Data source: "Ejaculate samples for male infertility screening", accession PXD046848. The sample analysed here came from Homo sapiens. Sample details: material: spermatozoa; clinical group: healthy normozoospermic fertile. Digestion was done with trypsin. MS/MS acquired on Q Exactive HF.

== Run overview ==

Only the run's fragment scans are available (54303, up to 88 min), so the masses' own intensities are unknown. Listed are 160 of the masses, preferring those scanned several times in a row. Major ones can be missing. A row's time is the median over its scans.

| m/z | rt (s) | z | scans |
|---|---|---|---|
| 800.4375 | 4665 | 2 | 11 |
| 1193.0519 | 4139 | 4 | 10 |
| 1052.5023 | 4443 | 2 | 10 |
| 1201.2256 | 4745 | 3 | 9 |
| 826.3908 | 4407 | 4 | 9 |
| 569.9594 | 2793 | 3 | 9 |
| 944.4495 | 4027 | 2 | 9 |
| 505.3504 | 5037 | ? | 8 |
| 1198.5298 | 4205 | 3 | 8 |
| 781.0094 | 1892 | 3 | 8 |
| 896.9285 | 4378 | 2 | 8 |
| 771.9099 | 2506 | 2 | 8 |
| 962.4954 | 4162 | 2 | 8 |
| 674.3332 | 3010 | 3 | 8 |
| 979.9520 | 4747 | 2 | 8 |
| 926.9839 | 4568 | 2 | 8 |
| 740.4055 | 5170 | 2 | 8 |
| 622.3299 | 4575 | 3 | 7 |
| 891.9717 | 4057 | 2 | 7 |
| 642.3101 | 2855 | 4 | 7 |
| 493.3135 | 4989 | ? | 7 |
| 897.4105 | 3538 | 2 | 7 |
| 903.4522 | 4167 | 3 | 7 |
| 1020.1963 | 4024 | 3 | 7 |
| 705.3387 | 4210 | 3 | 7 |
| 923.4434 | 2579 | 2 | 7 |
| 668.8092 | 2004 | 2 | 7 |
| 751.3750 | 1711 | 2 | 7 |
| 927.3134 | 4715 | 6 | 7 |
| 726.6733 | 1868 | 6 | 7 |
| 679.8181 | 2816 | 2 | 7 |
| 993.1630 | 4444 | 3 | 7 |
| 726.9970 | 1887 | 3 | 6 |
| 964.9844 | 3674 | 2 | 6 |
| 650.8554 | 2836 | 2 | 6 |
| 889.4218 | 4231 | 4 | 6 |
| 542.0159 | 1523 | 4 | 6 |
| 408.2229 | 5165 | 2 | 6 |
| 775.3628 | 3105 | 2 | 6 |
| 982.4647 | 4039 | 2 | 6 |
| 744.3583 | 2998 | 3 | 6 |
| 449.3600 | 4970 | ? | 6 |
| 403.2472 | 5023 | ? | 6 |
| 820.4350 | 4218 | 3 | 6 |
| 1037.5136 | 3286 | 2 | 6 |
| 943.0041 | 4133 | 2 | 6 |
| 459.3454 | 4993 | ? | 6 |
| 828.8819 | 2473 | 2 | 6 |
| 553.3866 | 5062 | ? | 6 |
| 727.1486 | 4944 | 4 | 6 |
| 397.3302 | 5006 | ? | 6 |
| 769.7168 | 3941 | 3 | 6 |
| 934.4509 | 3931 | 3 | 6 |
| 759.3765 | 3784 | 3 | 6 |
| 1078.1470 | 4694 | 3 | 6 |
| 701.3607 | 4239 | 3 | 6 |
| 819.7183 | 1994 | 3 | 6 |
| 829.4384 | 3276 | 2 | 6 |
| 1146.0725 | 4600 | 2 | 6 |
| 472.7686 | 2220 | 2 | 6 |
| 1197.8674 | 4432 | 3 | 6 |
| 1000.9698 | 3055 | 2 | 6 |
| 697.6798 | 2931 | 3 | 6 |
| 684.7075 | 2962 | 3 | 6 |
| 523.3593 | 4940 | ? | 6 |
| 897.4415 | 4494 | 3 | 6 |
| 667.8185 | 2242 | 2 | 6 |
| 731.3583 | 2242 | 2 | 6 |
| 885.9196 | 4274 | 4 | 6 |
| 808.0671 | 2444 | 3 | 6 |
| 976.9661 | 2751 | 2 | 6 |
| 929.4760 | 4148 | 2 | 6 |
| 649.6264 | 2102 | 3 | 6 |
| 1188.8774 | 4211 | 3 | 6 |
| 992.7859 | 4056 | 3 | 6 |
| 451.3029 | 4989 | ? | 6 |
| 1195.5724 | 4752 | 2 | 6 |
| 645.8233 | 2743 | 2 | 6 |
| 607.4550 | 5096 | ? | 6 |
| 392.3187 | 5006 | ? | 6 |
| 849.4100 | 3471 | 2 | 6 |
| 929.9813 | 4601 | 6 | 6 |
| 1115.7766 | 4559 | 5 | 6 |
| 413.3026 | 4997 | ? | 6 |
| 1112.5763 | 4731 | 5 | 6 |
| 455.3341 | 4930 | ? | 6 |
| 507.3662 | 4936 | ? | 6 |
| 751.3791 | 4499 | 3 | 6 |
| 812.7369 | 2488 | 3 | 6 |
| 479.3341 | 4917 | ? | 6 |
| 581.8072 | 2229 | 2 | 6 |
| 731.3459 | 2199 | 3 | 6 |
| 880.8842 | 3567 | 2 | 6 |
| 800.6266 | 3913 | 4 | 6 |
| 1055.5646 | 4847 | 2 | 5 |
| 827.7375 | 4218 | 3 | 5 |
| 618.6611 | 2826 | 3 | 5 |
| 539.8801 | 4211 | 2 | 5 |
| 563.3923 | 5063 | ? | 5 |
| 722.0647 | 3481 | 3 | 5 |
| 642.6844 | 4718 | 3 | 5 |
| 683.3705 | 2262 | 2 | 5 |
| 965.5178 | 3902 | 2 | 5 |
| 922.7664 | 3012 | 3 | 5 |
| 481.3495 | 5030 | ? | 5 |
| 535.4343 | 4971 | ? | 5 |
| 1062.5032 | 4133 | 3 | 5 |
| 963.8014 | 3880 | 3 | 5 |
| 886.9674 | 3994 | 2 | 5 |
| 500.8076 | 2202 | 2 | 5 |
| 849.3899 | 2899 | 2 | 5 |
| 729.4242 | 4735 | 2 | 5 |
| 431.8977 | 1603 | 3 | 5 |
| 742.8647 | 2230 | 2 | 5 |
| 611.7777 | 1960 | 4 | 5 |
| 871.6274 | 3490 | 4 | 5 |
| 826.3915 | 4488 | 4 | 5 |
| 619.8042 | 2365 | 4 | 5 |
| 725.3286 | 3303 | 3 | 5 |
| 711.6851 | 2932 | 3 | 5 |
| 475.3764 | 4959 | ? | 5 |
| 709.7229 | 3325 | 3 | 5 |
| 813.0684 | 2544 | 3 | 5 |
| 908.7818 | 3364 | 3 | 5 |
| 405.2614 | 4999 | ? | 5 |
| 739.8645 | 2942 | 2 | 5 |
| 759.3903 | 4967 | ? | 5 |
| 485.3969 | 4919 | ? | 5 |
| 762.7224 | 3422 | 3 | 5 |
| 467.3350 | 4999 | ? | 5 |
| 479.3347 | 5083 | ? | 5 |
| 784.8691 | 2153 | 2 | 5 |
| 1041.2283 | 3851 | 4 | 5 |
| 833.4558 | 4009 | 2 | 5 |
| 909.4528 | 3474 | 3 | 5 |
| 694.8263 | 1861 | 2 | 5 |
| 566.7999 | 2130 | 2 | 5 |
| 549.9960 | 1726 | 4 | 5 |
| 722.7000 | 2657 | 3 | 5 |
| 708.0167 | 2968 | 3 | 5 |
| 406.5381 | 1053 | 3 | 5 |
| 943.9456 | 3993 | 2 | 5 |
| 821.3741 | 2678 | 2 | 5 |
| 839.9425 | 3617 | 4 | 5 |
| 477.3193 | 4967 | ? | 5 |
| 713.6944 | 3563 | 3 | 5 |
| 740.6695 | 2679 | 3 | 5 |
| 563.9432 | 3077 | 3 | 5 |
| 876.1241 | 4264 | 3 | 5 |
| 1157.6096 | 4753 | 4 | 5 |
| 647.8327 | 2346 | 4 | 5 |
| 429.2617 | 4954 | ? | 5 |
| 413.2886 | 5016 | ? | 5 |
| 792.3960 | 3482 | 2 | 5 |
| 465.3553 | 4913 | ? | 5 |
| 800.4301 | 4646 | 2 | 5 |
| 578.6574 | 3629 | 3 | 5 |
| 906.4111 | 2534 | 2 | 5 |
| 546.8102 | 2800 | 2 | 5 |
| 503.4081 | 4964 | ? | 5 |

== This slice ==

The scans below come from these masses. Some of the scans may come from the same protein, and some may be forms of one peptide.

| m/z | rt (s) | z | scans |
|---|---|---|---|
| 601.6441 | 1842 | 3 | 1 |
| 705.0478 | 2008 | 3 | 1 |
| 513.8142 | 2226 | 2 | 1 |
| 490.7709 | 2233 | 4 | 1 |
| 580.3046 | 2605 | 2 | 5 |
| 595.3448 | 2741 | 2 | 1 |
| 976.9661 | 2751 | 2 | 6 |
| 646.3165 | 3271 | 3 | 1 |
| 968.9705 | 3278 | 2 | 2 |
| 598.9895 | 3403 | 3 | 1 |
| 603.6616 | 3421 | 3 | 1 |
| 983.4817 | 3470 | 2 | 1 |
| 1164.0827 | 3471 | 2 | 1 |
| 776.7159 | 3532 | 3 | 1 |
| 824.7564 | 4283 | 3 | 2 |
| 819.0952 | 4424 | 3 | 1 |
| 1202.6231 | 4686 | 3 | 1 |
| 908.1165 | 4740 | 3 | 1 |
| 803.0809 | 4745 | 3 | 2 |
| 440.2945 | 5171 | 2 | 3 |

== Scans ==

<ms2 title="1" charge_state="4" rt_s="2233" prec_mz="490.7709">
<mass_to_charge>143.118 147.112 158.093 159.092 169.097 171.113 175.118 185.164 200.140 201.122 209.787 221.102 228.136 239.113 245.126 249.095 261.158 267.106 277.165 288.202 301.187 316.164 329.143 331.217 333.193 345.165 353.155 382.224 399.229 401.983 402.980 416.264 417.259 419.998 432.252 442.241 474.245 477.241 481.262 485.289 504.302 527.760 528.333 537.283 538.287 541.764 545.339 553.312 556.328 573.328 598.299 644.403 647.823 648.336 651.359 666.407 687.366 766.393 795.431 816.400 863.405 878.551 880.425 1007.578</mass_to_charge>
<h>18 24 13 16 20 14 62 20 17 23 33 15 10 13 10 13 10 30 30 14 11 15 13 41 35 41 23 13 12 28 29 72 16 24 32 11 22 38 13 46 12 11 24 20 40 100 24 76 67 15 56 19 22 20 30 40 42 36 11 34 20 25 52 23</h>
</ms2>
Peaks accounted for: 175.118 (y1); 288.202 (y2); 416.264 (y3); 553.312 (y4); 277.165 (y4 2+); 666.407 (y5); 878.551 (y7); 504.302 (y8 2+); 382.224 (y9 3+); 816.400 (b8); 598.299 (b11 2+); 647.823 (b12 2+); 158.093 (y1-NH3); 399.229 (y3-NH3)
Best hit: TKTPGAMEHELVLHQLR
ID confidence: probable
Alternatives: -

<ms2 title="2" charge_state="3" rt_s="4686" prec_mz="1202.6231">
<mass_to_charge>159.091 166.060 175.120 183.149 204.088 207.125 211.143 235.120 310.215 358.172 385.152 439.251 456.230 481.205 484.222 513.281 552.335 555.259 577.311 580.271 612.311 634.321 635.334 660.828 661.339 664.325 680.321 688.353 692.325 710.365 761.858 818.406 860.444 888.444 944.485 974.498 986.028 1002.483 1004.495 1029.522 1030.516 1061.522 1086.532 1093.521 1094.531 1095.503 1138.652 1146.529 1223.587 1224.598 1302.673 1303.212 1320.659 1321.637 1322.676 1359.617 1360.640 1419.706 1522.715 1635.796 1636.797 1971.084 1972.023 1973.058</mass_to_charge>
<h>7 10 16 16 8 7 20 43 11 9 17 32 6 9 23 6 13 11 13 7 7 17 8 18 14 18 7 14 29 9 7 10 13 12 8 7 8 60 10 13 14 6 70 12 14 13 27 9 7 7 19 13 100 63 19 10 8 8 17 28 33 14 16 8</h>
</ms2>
Peaks accounted for: 175.120 (y1); 688.353 (y6); 860.444 (y8); 1086.532 (y10); 1223.587 (y11); 612.311 (y11 2+); 1320.659 (y12); 660.828 (y12 2+); 1419.706 (y13); 710.365 (y13 2+); 1971.084 (y18); 986.028 (y18 2+); 1302.673 (y23 2+); 385.152 (b3); 484.222 (b4); 555.259 (b5); 692.325 (b6); 888.444 (b8); 1002.483 (b9); 680.321 (b12 2+); 1522.715 (b13); 761.858 (b13 2+); 1635.796 (b14); 818.406 (b14 2+); 456.230 (a4); 664.325 (a6); 183.149 (internal IP-CO); 207.125 (internal HP-CO); 211.143 (internal IP); 235.120 (internal HP); 439.251 (internal PLVE); 552.335 (internal PLVEL); 634.321 (internal PPYYI); 1224.598 (y11 isotope); 1636.797 (b14 isotope)
Best hit: (pyro)-QC(cam)IVAHPVNPPYYIPLVELVPHPETAPTTVDR
ID confidence: confident
Alternatives: -

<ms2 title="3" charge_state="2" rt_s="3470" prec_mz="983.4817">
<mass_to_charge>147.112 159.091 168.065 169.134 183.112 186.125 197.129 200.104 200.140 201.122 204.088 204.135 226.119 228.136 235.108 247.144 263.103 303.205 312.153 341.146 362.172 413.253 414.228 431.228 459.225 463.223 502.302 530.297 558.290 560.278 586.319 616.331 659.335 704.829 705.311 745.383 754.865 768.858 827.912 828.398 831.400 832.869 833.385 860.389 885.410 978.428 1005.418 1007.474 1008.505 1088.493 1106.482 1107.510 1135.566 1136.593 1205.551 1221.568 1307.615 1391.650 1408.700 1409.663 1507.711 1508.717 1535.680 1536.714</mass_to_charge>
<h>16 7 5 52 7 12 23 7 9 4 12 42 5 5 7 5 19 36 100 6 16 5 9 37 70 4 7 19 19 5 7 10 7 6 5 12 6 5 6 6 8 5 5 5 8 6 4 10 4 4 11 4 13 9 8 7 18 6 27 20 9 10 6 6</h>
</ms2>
Peaks accounted for: 147.112 (y1); 204.135 (y2); 303.205 (y3); 502.302 (y5); 616.331 (y6); 745.383 (y7); 860.389 (y8); 1007.474 (y9); 1135.566 (y10); 1307.615 (y12); 704.829 (y13 2+); 1507.711 (y14); 827.912 (y15 2+); 885.410 (y16 2+); 197.129 (b2); 312.153 (b3); 459.225 (b4); 558.290 (b5); 659.335 (b6); 831.400 (b8); 1221.568 (b11); 1535.680 (b14); 186.125 (y2-H2O); 414.228 (y4-NH3); 1391.650 (y13-NH3); 169.134 (a2); 431.228 (a4); 530.297 (a5); 183.112 (internal VT-H2O); 200.104 (internal AQ); 201.122 (internal VT); 235.108 (internal DF-CO); 247.144 (internal FV); 263.103 (internal DF); 362.172 (internal VDF); 1508.717 (y14 isotope)
Best hit: PVDFVTGDKFDENAQVGK
ID confidence: confident
Alternatives: -

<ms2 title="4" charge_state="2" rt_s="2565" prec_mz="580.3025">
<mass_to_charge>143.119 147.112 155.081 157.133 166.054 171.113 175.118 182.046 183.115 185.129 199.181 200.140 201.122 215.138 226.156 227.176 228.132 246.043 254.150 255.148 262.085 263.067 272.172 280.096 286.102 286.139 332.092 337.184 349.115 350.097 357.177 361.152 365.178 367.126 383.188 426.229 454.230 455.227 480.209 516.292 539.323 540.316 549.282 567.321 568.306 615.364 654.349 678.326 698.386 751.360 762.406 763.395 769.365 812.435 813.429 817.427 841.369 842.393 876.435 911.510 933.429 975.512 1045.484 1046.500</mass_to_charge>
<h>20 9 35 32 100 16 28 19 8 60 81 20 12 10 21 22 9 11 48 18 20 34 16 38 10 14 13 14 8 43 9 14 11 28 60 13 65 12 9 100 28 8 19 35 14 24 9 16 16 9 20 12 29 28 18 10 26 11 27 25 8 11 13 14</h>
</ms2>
Peaks accounted for: 166.054 (y1); 280.096 (y2); 367.126 (y3); 480.209 (y4); 933.429 (y9); 1046.500 (y10); 227.176 (b2); 262.085 (y2-H2O); 263.067 (y2-NH3); 349.115 (y3-H2O); 350.097 (y3-NH3); 199.181 (a2); 254.150 (internal PGV); 286.139 (internal GVE); 357.177 (internal GVEA); 383.188 (internal PGVE); 454.230 (internal PGVEA)
Best hit: ILPGVEALSNM(ox)
ID confidence: confident
Alternatives: -

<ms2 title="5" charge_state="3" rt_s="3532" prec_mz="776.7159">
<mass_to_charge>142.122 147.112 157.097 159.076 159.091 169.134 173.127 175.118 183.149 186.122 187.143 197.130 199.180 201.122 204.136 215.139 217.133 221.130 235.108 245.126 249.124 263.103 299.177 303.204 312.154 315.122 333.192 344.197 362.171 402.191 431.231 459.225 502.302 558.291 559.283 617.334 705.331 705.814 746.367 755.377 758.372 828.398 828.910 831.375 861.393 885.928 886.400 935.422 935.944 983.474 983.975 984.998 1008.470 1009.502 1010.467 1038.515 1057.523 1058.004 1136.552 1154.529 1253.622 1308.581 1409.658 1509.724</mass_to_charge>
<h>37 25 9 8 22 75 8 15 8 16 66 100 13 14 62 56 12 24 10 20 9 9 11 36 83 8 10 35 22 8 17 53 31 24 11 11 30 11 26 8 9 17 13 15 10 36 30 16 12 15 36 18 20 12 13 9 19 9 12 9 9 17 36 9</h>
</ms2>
Against scan 3, the neutral mass is about 362.18 Da heavier. The peaks in common include scan 3's y1, y2, y3 and y5. Shifted by that mass, divided by the ion's charge: that scan's y13 2+ to 885.928 (y16 2+ here).
Peaks accounted for: 147.112 (y1); 204.136 (y2); 303.204 (y3); 502.302 (y5); 617.334 (y6); 746.367 (y7); 861.393 (y8); 1008.470 (y9); 1136.552 (y10); 1308.581 (y12); 1409.658 (y13); 705.331 (y13 2+); 828.398 (y15 2+); 885.928 (y16 2+); 983.975 (y18 2+); 1057.523 (y19 2+); 215.139 (b2); 186.122 (y2-H2O); 197.130 (b2-H2O); 344.197 (b3-H2O); 187.143 (a2); 157.097 (internal VG); 159.076 (internal TG); 173.127 (internal VT-CO); 201.122 (internal VT); 221.130 (internal TF-CO); 235.108 (internal DF-CO); 249.124 (internal TF); 263.103 (internal DF); 312.154 (internal PVD); 362.171 (internal VDF); 459.225 (internal FPVD); 558.291 (internal PVDFV)
Best hit: ITFPVDFVTGDKFDEN(deam)AQVGK
ID confidence: confident
Alternatives: -

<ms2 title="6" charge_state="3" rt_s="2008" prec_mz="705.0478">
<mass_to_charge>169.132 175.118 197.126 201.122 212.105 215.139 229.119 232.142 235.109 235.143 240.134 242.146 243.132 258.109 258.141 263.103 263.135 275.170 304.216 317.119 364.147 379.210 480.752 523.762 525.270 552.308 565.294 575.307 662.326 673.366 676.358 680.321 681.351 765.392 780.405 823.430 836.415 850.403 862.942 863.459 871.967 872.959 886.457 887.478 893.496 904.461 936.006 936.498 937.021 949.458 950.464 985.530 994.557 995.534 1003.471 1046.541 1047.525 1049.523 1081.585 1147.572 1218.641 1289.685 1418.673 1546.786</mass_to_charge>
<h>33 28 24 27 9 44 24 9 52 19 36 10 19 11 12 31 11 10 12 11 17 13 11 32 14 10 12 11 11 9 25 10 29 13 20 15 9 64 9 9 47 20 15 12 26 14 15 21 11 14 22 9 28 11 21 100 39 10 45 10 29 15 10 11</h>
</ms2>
Peaks accounted for: 175.118 (y1); 552.308 (y4); 681.351 (y5); 893.496 (y7); 994.557 (y8); 1081.585 (y9); 1218.641 (y10); 1289.685 (y11); 1546.786 (y13); 823.430 (y14 2+); 871.967 (y15 2+); 936.006 (y16 2+); 243.132 (b2); 765.392 (y13-NH3 2+); 862.942 (y15-H2O 2+); 863.459 (y15-NH3 2+); 275.170 (b5-H2O 2+); 215.139 (a2); 662.326 (internal PVQEAH)
Best hit: IEKPVQEAHSTLVETLYR
ID confidence: confident
Alternatives: -

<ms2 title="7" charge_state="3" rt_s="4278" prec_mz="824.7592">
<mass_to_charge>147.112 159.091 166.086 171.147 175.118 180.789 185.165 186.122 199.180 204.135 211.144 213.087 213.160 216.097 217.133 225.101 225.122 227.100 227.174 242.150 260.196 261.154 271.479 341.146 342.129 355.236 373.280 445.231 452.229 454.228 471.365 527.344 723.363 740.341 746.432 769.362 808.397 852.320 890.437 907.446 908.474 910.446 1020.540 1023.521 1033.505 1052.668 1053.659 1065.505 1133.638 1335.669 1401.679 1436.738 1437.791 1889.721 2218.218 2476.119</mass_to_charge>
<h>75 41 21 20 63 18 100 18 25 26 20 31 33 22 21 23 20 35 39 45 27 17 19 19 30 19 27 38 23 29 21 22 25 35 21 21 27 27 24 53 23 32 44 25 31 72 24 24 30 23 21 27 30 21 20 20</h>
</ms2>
Peaks accounted for: 147.112 (y1); 260.196 (y2); 225.101 (b2); 452.229 (b4); 808.397 (b8); 907.446 (b9); 454.228 (b9 2+); 1020.540 (b10); 1133.638 (b11); 890.437 (b9-NH3); 445.231 (b9-H2O 2+)
Best hit: SHINPTGTVLLQLENTM(ox)QMSLK as its M+1 isotope
ID confidence: possible
Alternatives: SHINPTGTVLLQLENTMQM(ox)SLK as its M+1 isotope [unlikely]
Same sequence; the site is what is uncertain.

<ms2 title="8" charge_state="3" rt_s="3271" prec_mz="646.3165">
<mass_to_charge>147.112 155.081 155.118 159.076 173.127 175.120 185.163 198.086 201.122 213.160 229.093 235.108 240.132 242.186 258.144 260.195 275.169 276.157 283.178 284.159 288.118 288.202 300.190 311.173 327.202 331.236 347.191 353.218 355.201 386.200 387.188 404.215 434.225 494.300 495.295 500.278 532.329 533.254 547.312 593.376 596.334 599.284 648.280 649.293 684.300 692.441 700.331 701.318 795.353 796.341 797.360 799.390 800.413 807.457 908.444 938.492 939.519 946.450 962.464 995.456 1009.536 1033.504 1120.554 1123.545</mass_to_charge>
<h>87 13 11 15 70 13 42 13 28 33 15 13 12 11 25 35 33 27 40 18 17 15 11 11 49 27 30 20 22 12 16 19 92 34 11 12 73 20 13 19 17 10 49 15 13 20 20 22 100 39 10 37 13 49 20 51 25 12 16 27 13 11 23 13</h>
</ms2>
Peaks accounted for: 147.112 (y1); 275.169 (y3); 404.215 (y4); 533.254 (y5); 648.280 (y6); 795.353 (y7); 908.444 (y8); 995.456 (y9); 1123.545 (y11); 213.160 (b2); 327.202 (b3); 701.318 (b6); 201.122 (y2-NH3); 258.144 (y3-NH3); 386.200 (y4-H2O); 387.188 (y4-NH3); 797.360 (y15-NH3 2+); 684.300 (b6-NH3); 185.163 (a2)
Best hit: VLNNMEIGASLFDEEGAK
ID confidence: confident
Alternatives: -

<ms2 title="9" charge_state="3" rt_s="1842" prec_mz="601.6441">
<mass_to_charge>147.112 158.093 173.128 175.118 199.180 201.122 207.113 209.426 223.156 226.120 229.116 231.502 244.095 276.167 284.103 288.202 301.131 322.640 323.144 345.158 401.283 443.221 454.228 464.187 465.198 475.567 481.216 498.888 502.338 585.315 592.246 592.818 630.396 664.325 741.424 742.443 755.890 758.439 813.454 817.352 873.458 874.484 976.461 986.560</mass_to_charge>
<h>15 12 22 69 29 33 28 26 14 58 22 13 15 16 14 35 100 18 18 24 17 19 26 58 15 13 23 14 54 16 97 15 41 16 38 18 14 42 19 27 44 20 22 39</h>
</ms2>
Peaks accounted for: 175.118 (y1); 288.202 (y2); 401.283 (y3); 502.338 (y4); 630.396 (y5); 758.439 (y6); 986.560 (y8); 301.131 (b2); 464.187 (b3); 592.246 (b4); 345.158 (b5 2+); 817.352 (b6); 158.093 (y1-NH3); 741.424 (y6-NH3); 201.122 (internal LD-CO); 226.120 (internal QP); 229.116 (internal LD); 454.228 (internal PQLD)
Best hit: YHYQPQLDQQTLIR
ID confidence: confident
Alternatives: -

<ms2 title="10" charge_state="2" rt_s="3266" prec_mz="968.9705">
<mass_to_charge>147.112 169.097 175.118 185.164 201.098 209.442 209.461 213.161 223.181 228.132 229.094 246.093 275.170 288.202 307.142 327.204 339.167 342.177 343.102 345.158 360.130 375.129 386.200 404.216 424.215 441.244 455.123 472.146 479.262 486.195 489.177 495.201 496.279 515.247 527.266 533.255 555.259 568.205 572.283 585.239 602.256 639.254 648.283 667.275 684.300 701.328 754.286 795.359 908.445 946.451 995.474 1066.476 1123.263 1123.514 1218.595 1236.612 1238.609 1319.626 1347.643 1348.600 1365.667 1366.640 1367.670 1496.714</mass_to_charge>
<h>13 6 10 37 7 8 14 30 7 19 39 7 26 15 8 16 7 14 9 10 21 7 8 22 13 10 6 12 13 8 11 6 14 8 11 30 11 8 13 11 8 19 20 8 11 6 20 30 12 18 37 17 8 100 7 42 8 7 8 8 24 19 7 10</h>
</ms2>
The same neutral mass as scan 8, in a different charge state and at about the same time. Recurring here: that scan's y1, y3, y4, y5, y6, y7, y8 and y9.
Peaks accounted for: 147.112 (y1); 275.170 (y3); 404.216 (y4); 533.255 (y5); 648.283 (y6); 795.359 (y7); 908.445 (y8); 995.474 (y9); 1123.514 (y11); 1236.612 (y12); 1365.667 (y13); 1496.714 (y14); 213.161 (b2); 327.204 (b3); 441.244 (b4); 572.283 (b5); 701.328 (b6); 386.200 (y4-H2O); 515.247 (y5-H2O); 1218.595 (y12-H2O); 1347.643 (y13-H2O); 1348.600 (y13-NH3); 424.215 (b4-NH3); 555.259 (b5-NH3); 684.300 (b6-NH3); 185.164 (a2); 201.098 (internal NN-CO); 228.132 (internal LN); 229.094 (internal NN); 246.093 (internal NM); 342.177 (internal LNN); 489.177 (internal NNME)
Best hit: VLNNMEIGASLFDEEGAK
ID confidence: confident
Alternatives: -

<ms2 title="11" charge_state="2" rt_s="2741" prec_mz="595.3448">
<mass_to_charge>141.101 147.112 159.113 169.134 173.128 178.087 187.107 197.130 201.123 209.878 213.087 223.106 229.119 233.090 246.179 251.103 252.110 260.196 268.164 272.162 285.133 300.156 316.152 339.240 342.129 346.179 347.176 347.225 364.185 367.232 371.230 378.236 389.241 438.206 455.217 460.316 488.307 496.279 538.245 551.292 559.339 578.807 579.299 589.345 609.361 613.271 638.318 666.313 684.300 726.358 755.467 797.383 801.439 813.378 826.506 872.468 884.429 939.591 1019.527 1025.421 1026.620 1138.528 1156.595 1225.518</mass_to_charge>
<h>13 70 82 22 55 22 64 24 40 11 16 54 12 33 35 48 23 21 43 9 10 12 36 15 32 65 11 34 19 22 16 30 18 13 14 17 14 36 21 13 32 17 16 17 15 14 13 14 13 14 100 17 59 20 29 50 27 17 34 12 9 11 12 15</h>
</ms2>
Peaks accounted for: 147.112 (y1); 260.196 (y2); 389.241 (y3); 488.307 (y4); 559.339 (y5); 755.467 (y7); 378.236 (y7 2+); 826.506 (y8); 939.591 (y9); 1026.620 (y10); 251.103 (b2); 364.185 (b3); 801.439 (b8); 371.230 (y3-H2O); 233.090 (b2-H2O); 346.179 (b3-H2O); 223.106 (a2); 268.164 (internal APV); 272.162 (internal SLA); 300.156 (internal AVE); 367.232 (internal PVAV); 496.279 (internal PVAVE); 609.361 (internal PVAVEL)
Best hit: YSLAPVAVELK
ID confidence: confident
Alternatives: -

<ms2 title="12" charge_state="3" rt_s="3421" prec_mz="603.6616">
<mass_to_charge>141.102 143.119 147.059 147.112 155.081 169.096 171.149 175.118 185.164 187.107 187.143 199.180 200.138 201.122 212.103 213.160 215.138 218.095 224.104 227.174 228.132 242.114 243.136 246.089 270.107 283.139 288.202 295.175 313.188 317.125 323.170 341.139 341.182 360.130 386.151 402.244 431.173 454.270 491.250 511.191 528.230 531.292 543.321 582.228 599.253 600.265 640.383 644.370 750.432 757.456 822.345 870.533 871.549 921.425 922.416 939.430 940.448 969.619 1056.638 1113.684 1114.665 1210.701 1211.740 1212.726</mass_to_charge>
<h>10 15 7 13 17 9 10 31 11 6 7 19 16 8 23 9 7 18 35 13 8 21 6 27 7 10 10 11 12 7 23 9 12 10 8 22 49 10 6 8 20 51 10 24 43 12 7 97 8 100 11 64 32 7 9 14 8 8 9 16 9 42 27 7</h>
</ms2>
Peaks accounted for: 175.118 (y1); 288.202 (y2); 402.244 (y3); 531.292 (y4); 644.370 (y5); 757.456 (y6); 870.533 (y7); 969.619 (y8); 1056.638 (y9); 1113.684 (y10); 1210.701 (y11); 246.089 (b2); 317.125 (b3); 431.173 (b4); 528.230 (b5); 599.253 (b6); 939.430 (b10); 511.191 (b5-NH3); 582.228 (b6-NH3); 822.345 (b9-H2O); 921.425 (b10-H2O); 922.416 (b10-NH3); 218.095 (a2); 141.102 (internal PA-CO); 155.081 (internal PG); 169.096 (internal PA); 185.164 (internal VI-CO); 187.107 (internal SV); 199.180 (internal IL-CO); 200.138 (internal NL-CO); 212.103 (internal NP); 213.160 (internal VI); 224.104 (internal PGS-H2O); 227.174 (internal IL); 228.132 (internal NL); 242.114 (internal PGS); 283.139 (internal ANP); 323.170 (internal PAPG); 341.182 (internal PGSV); 360.130 (internal C(pam)AN)
Best hit: AC(pam)ANPAPGSVILLENLR
ID confidence: likely
Alternatives: -

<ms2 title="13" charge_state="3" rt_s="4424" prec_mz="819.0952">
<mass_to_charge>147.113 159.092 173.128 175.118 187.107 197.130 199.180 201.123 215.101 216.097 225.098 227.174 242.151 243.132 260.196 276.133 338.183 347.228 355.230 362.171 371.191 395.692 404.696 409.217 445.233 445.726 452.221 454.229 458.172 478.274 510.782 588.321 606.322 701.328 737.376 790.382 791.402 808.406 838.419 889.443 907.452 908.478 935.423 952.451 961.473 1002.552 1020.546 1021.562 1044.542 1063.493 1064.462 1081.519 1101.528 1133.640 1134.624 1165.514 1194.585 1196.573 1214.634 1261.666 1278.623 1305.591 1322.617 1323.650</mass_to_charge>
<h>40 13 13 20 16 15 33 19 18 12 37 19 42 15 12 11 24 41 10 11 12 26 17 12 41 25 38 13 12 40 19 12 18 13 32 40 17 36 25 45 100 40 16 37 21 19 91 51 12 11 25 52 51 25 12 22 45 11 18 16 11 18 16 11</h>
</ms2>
Peaks accounted for: 147.113 (y1); 260.196 (y2); 347.228 (y3); 478.274 (y4); 606.322 (y5); 737.376 (y6); 838.419 (y7); 952.451 (y8); 1081.519 (y9); 1194.585 (y10); 225.098 (b2); 338.183 (b3); 452.221 (b4); 808.406 (b8); 404.696 (b8 2+); 907.452 (b9); 454.229 (b9 2+); 1020.546 (b10); 510.782 (b10 2+); 1133.640 (b11); 1261.666 (b12); 588.321 (y5-H2O); 935.423 (y8-NH3); 1063.493 (y9-H2O); 1064.462 (y9-NH3); 790.382 (b8-H2O); 395.692 (b8-H2O 2+); 889.443 (b9-H2O); 445.233 (b9-H2O 2+); 445.726 (b9-NH3 2+); 1002.552 (b10-H2O); 173.128 (internal TV-CO); 199.180 (internal LL-CO); 201.123 (internal TV); 216.097 (internal NT); 227.174 (internal LL); 242.151 (internal LQ); 243.132 (internal LE); 371.191 (internal QLE)
Best hit: SHINPTGTVLLQLENTMQMSLK
ID confidence: confident
Alternatives: -

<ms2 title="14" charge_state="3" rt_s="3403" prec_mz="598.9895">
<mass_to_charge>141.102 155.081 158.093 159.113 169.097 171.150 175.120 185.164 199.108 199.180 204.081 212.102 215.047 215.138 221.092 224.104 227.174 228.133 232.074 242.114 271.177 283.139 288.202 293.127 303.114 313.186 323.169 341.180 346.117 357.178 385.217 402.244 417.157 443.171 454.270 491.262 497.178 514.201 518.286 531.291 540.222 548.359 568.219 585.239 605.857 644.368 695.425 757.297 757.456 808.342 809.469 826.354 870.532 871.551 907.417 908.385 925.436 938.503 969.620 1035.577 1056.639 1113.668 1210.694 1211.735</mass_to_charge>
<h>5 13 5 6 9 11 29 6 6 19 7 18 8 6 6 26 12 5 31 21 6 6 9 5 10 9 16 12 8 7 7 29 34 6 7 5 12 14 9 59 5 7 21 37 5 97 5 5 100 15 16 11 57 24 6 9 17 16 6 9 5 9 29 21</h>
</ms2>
Peaks accounted for: 175.120 (y1); 288.202 (y2); 402.244 (y3); 531.291 (y4); 644.368 (y5); 757.456 (y6); 870.532 (y7); 969.620 (y8); 1056.639 (y9); 1113.668 (y10); 1210.694 (y11); 605.857 (y11 2+); 232.074 (b2); 303.114 (b3); 417.157 (b4); 514.201 (b5); 585.239 (b6); 826.354 (b9); 925.436 (b10); 158.093 (y1-NH3); 271.177 (y2-NH3); 385.217 (y3-NH3); 497.178 (b5-NH3); 568.219 (b6-NH3); 808.342 (b9-H2O); 907.417 (b10-H2O); 908.385 (b10-NH3); 204.081 (a2); 141.102 (internal PA-CO); 155.081 (internal PG); 169.097 (internal PA); 199.180 (internal IL-CO); 212.102 (internal NP); 224.104 (internal PGS-H2O); 227.174 (internal IL); 228.133 (internal NL); 242.114 (internal PGS); 283.139 (internal ANP); 323.169 (internal PAPG); 341.180 (internal PGSV); 346.117 (internal C(cam)AN); 357.178 (internal LEN); 443.171 (internal C(cam)ANP)
Best hit: AC(cam)ANPAPGSVILLENLR
ID confidence: confident
Alternatives: -
Further peaks fit a co-eluting peptide: YPENFFLLR (2+), giving 548.359 (y4); 695.425 (y5); 809.469 (y6); 938.503 (y7)

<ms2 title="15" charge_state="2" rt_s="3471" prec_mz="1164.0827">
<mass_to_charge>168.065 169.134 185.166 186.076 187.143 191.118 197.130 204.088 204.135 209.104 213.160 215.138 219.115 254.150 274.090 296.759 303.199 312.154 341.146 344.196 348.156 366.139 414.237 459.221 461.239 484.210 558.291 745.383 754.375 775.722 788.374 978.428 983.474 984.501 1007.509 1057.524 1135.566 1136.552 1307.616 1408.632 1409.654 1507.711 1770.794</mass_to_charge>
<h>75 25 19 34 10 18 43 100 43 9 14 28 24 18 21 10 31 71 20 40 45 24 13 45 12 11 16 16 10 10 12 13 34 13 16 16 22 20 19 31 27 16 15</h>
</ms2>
Relative to scan 5, the neutral mass is about 0.98 Da lighter. The peaks in common include scan 5's b2, y2 and y3. Moved by the same mass, divided by the ion's charge: scan 5's y7 to 745.383, y10 to 1135.566, y12 to 1307.616, y18 2+ to 983.474.
Peaks accounted for: 204.135 (y2); 303.199 (y3); 745.383 (y7); 1135.566 (y10); 1307.616 (y12); 1507.711 (y14); 754.375 (y14 2+); 983.474 (y18 2+); 215.138 (b2); 414.237 (y4-NH3); 197.130 (b2-H2O); 344.196 (b3-H2O); 187.143 (a2); 312.154 (internal PVD); 459.221 (internal FPVD); 461.239 (internal VDFV); 558.291 (internal PVDFV)
Best hit: ITFPVDFVTGDKFDENAQVGK
ID confidence: probable
Alternatives: -

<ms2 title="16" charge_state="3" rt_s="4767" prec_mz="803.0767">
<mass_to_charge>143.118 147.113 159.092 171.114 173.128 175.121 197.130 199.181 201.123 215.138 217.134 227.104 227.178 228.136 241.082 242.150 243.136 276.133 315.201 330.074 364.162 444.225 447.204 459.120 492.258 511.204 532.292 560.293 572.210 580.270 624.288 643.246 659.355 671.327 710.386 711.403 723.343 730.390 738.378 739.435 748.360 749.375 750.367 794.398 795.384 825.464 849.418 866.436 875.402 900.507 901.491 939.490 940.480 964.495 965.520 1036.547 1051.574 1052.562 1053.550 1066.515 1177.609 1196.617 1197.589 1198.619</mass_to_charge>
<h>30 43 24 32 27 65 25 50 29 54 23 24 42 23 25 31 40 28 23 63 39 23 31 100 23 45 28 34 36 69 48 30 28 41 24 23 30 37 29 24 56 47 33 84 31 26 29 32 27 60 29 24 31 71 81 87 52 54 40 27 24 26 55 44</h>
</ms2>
Peaks accounted for: 147.113 (y1); 364.162 (y3); 511.204 (y4); 624.288 (y5); 723.343 (y6); 794.398 (y7); 964.495 (y9); 532.292 (y10 2+); 1177.609 (y12); 243.136 (b2); 447.204 (y4-CH4SO); 659.355 (y6-CH4SO); 730.390 (y7-CH4SO); 215.138 (a2); 228.136 (internal GLG); 242.150 (internal GLA)
Best hit: LEPGSVC(cam)AVFGLGGVGLAVIM(ox)GC(cam)K
ID confidence: probable
Alternatives: -
Further peaks fit a co-eluting peptide: HVEDVPAFQALGSLNDLQFFR (3+), giving 175.121 (y1); 580.270 (b5); 748.360 (b7); 1052.562 (y8); 1196.617 (y10)

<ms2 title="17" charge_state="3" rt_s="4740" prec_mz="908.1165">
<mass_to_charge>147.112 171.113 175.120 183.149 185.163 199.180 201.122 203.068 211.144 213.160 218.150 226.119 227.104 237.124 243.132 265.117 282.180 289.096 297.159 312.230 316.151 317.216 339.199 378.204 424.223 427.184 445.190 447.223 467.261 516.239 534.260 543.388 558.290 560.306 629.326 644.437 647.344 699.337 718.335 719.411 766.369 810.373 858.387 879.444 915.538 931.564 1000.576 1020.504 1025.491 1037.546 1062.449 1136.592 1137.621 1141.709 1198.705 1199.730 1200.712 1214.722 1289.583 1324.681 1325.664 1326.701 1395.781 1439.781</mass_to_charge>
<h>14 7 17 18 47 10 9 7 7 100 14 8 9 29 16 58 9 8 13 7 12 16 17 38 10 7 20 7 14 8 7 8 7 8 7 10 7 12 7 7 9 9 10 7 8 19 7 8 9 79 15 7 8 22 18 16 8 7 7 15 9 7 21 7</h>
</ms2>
Peaks accounted for: 175.120 (y1); 226.119 (y3 2+); 766.369 (y6); 879.444 (y7); 1136.592 (y10); 1025.491 (y18 2+); 203.068 (b2); 316.151 (b3); 445.190 (b4); 427.184 (b4-H2O)
Best hit: SDLEIIFNAIDTDHSGLISVEEFR as its M+2 isotope
ID confidence: likely
Alternatives: SDLEIIFN(deam)AIDTDHSGLISVEEFR as its M+1 isotope [unlikely]
Deamidation and a 13C precursor both add about 1 Da.

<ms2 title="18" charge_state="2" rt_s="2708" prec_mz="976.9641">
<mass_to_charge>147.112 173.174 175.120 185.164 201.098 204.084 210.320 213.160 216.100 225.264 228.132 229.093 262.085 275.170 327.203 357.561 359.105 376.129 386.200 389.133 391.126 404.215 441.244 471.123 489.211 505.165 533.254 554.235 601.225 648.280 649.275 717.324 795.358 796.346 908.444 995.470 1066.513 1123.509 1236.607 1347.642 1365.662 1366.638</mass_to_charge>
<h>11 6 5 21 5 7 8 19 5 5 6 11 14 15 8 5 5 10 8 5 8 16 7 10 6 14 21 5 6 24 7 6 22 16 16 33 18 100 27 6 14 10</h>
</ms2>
Against scan 8, the neutral mass is about 15.99 Da heavier. Shared peaks include that scan's y1, y3, y4, y5, y6, y7, y8 and y9.
Peaks accounted for: 147.112 (y1); 275.170 (y3); 404.215 (y4); 533.254 (y5); 648.280 (y6); 795.358 (y7); 908.444 (y8); 995.470 (y9); 1066.513 (y10); 1123.509 (y11); 1236.607 (y12); 1365.662 (y13); 213.160 (b2); 327.203 (b3); 441.244 (b4); 717.324 (b6); 386.200 (y4-H2O); 1347.642 (y13-H2O); 185.164 (a2); 201.098 (internal NN-CO); 216.100 (internal GAS); 228.132 (internal LN); 229.093 (internal NN); 262.085 (internal NM(ox)); 376.129 (internal NNM(ox)); 391.126 (internal NM(ox)E); 489.211 (internal LNNM(ox))
Best hit: VLNNM(ox)EIGASLFDEEGAK
ID confidence: confident
Alternatives: -

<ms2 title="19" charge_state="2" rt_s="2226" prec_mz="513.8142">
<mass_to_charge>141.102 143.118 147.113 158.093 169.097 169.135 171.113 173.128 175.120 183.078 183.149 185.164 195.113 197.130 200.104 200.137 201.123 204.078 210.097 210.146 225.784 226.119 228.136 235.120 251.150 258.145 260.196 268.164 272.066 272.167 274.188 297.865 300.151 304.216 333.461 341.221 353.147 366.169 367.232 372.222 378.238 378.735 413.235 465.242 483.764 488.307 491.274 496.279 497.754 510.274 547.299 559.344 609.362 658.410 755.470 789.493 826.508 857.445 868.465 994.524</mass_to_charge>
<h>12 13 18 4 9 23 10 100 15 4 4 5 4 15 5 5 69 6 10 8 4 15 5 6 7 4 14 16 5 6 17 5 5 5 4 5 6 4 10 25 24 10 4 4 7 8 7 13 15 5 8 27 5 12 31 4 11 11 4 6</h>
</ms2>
Relative to scan 11, this peptide measures about 163.06 Da lighter. Shared peaks include scan 11's y1, y2, y4, y5, y7, y7 2+ and y8. Shifted by that mass: that scan's b3 to 201.123 (b2 here).
Peaks accounted for: 147.113 (y1); 260.196 (y2); 488.307 (y4); 559.344 (y5); 658.410 (y6); 755.470 (y7); 378.238 (y7 2+); 826.508 (y8); 201.123 (b2); 173.128 (a2); 141.102 (internal AP-CO); 143.118 (internal VA-CO); 169.097 (internal AP); 169.135 (internal PV-CO); 171.113 (internal VA); 197.130 (internal PV); 268.164 (internal APV); 367.232 (internal PVAV); 496.279 (internal PVAVE); 609.362 (internal PVAVEL)
Best hit: SLAPVAVELK
ID confidence: confident
Alternatives: -

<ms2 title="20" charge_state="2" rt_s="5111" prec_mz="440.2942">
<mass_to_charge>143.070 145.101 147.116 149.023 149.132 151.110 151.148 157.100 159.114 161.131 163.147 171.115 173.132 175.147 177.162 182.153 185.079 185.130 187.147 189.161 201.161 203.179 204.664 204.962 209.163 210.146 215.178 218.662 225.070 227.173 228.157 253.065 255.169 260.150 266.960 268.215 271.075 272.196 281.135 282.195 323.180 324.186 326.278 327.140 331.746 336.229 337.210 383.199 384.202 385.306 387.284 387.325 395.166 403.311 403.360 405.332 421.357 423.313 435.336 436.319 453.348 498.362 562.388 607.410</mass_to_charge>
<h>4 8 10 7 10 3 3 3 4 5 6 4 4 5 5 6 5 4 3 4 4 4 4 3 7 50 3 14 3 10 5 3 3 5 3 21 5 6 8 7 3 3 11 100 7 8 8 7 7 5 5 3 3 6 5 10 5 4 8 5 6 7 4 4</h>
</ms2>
Peaks accounted for: -
Best hit: none found

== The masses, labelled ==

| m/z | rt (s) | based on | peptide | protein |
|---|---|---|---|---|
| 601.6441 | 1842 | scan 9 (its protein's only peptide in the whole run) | YHYQPQLDQQTLIR | SPMIP3 (rests on one peptide) |
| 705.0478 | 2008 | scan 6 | IEKPVQEAHSTLVETLYR | PPEF1 |
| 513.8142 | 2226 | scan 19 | SLAPVAVELK | PGK2 |
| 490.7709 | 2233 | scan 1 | TKTPGAMEHELVLHQLR | MYH2 (or a close relative) |
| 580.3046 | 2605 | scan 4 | ILPGVEALSNM(ox) | PGK2 |
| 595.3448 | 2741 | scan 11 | YSLAPVAVELK | PGK2 |
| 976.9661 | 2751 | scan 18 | VLNNM(ox)EIGASLFDEEGAK | PGK2 |
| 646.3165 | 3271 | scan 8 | VLNNMEIGASLFDEEGAK | PGK2 |
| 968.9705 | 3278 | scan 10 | VLNNMEIGASLFDEEGAK | PGK2 |
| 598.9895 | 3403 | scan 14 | AC(cam)ANPAPGSVILLENLR | PGK2 |
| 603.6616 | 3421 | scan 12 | AC(pam)ANPAPGSVILLENLR (uncertain) | PGK2, if the peptide is right |
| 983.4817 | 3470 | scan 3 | PVDFVTGDKFDENAQVGK | PGK2 |
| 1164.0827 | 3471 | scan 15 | ITFPVDFVTGDKFDENAQVGK | PGK2 |
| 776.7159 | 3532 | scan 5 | ITFPVDFVTGDKFDEN(deam)AQVGK | PGK2 |
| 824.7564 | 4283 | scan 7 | SHINPTGTVLLQLENTM(ox)QMSLK as its M+1 isotope (uncertain) | GLA, if the peptide is right |
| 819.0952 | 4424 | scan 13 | SHINPTGTVLLQLENTMQMSLK | GLA |
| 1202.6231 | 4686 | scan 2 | (pyro)-QC(cam)IVAHPVNPPYYIPLVELVPHPETAPTTVDR | CRYL1 |
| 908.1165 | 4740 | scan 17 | SDLEIIFNAIDTDHSGLISVEEFR as its M+2 isotope (uncertain) | PPEF1 |
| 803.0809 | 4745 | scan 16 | LEPGSVC(cam)AVFGLGGVGLAVIM(ox)GC(cam)K | ADH5 |
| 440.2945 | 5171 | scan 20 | unknown | - |

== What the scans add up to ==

- Scans 3, 4, 5, 8, 10, 11, 14, 15, 18 and 19: 7 peptides of Phosphoglycerate kinase 2 (PGK2, P07205). These scans cover residues 76-86, 107-123, 247-264, 280-300 and 407-417 of its 417 residues. Scan 12 may belong here too.
- Scans 6 and 17: 2 peptides of Serine/threonine-protein phosphatase with EF-hands 1 (PPEF1, O14829). These scans cover residues 549-566 and 569-592 of its 653 residues.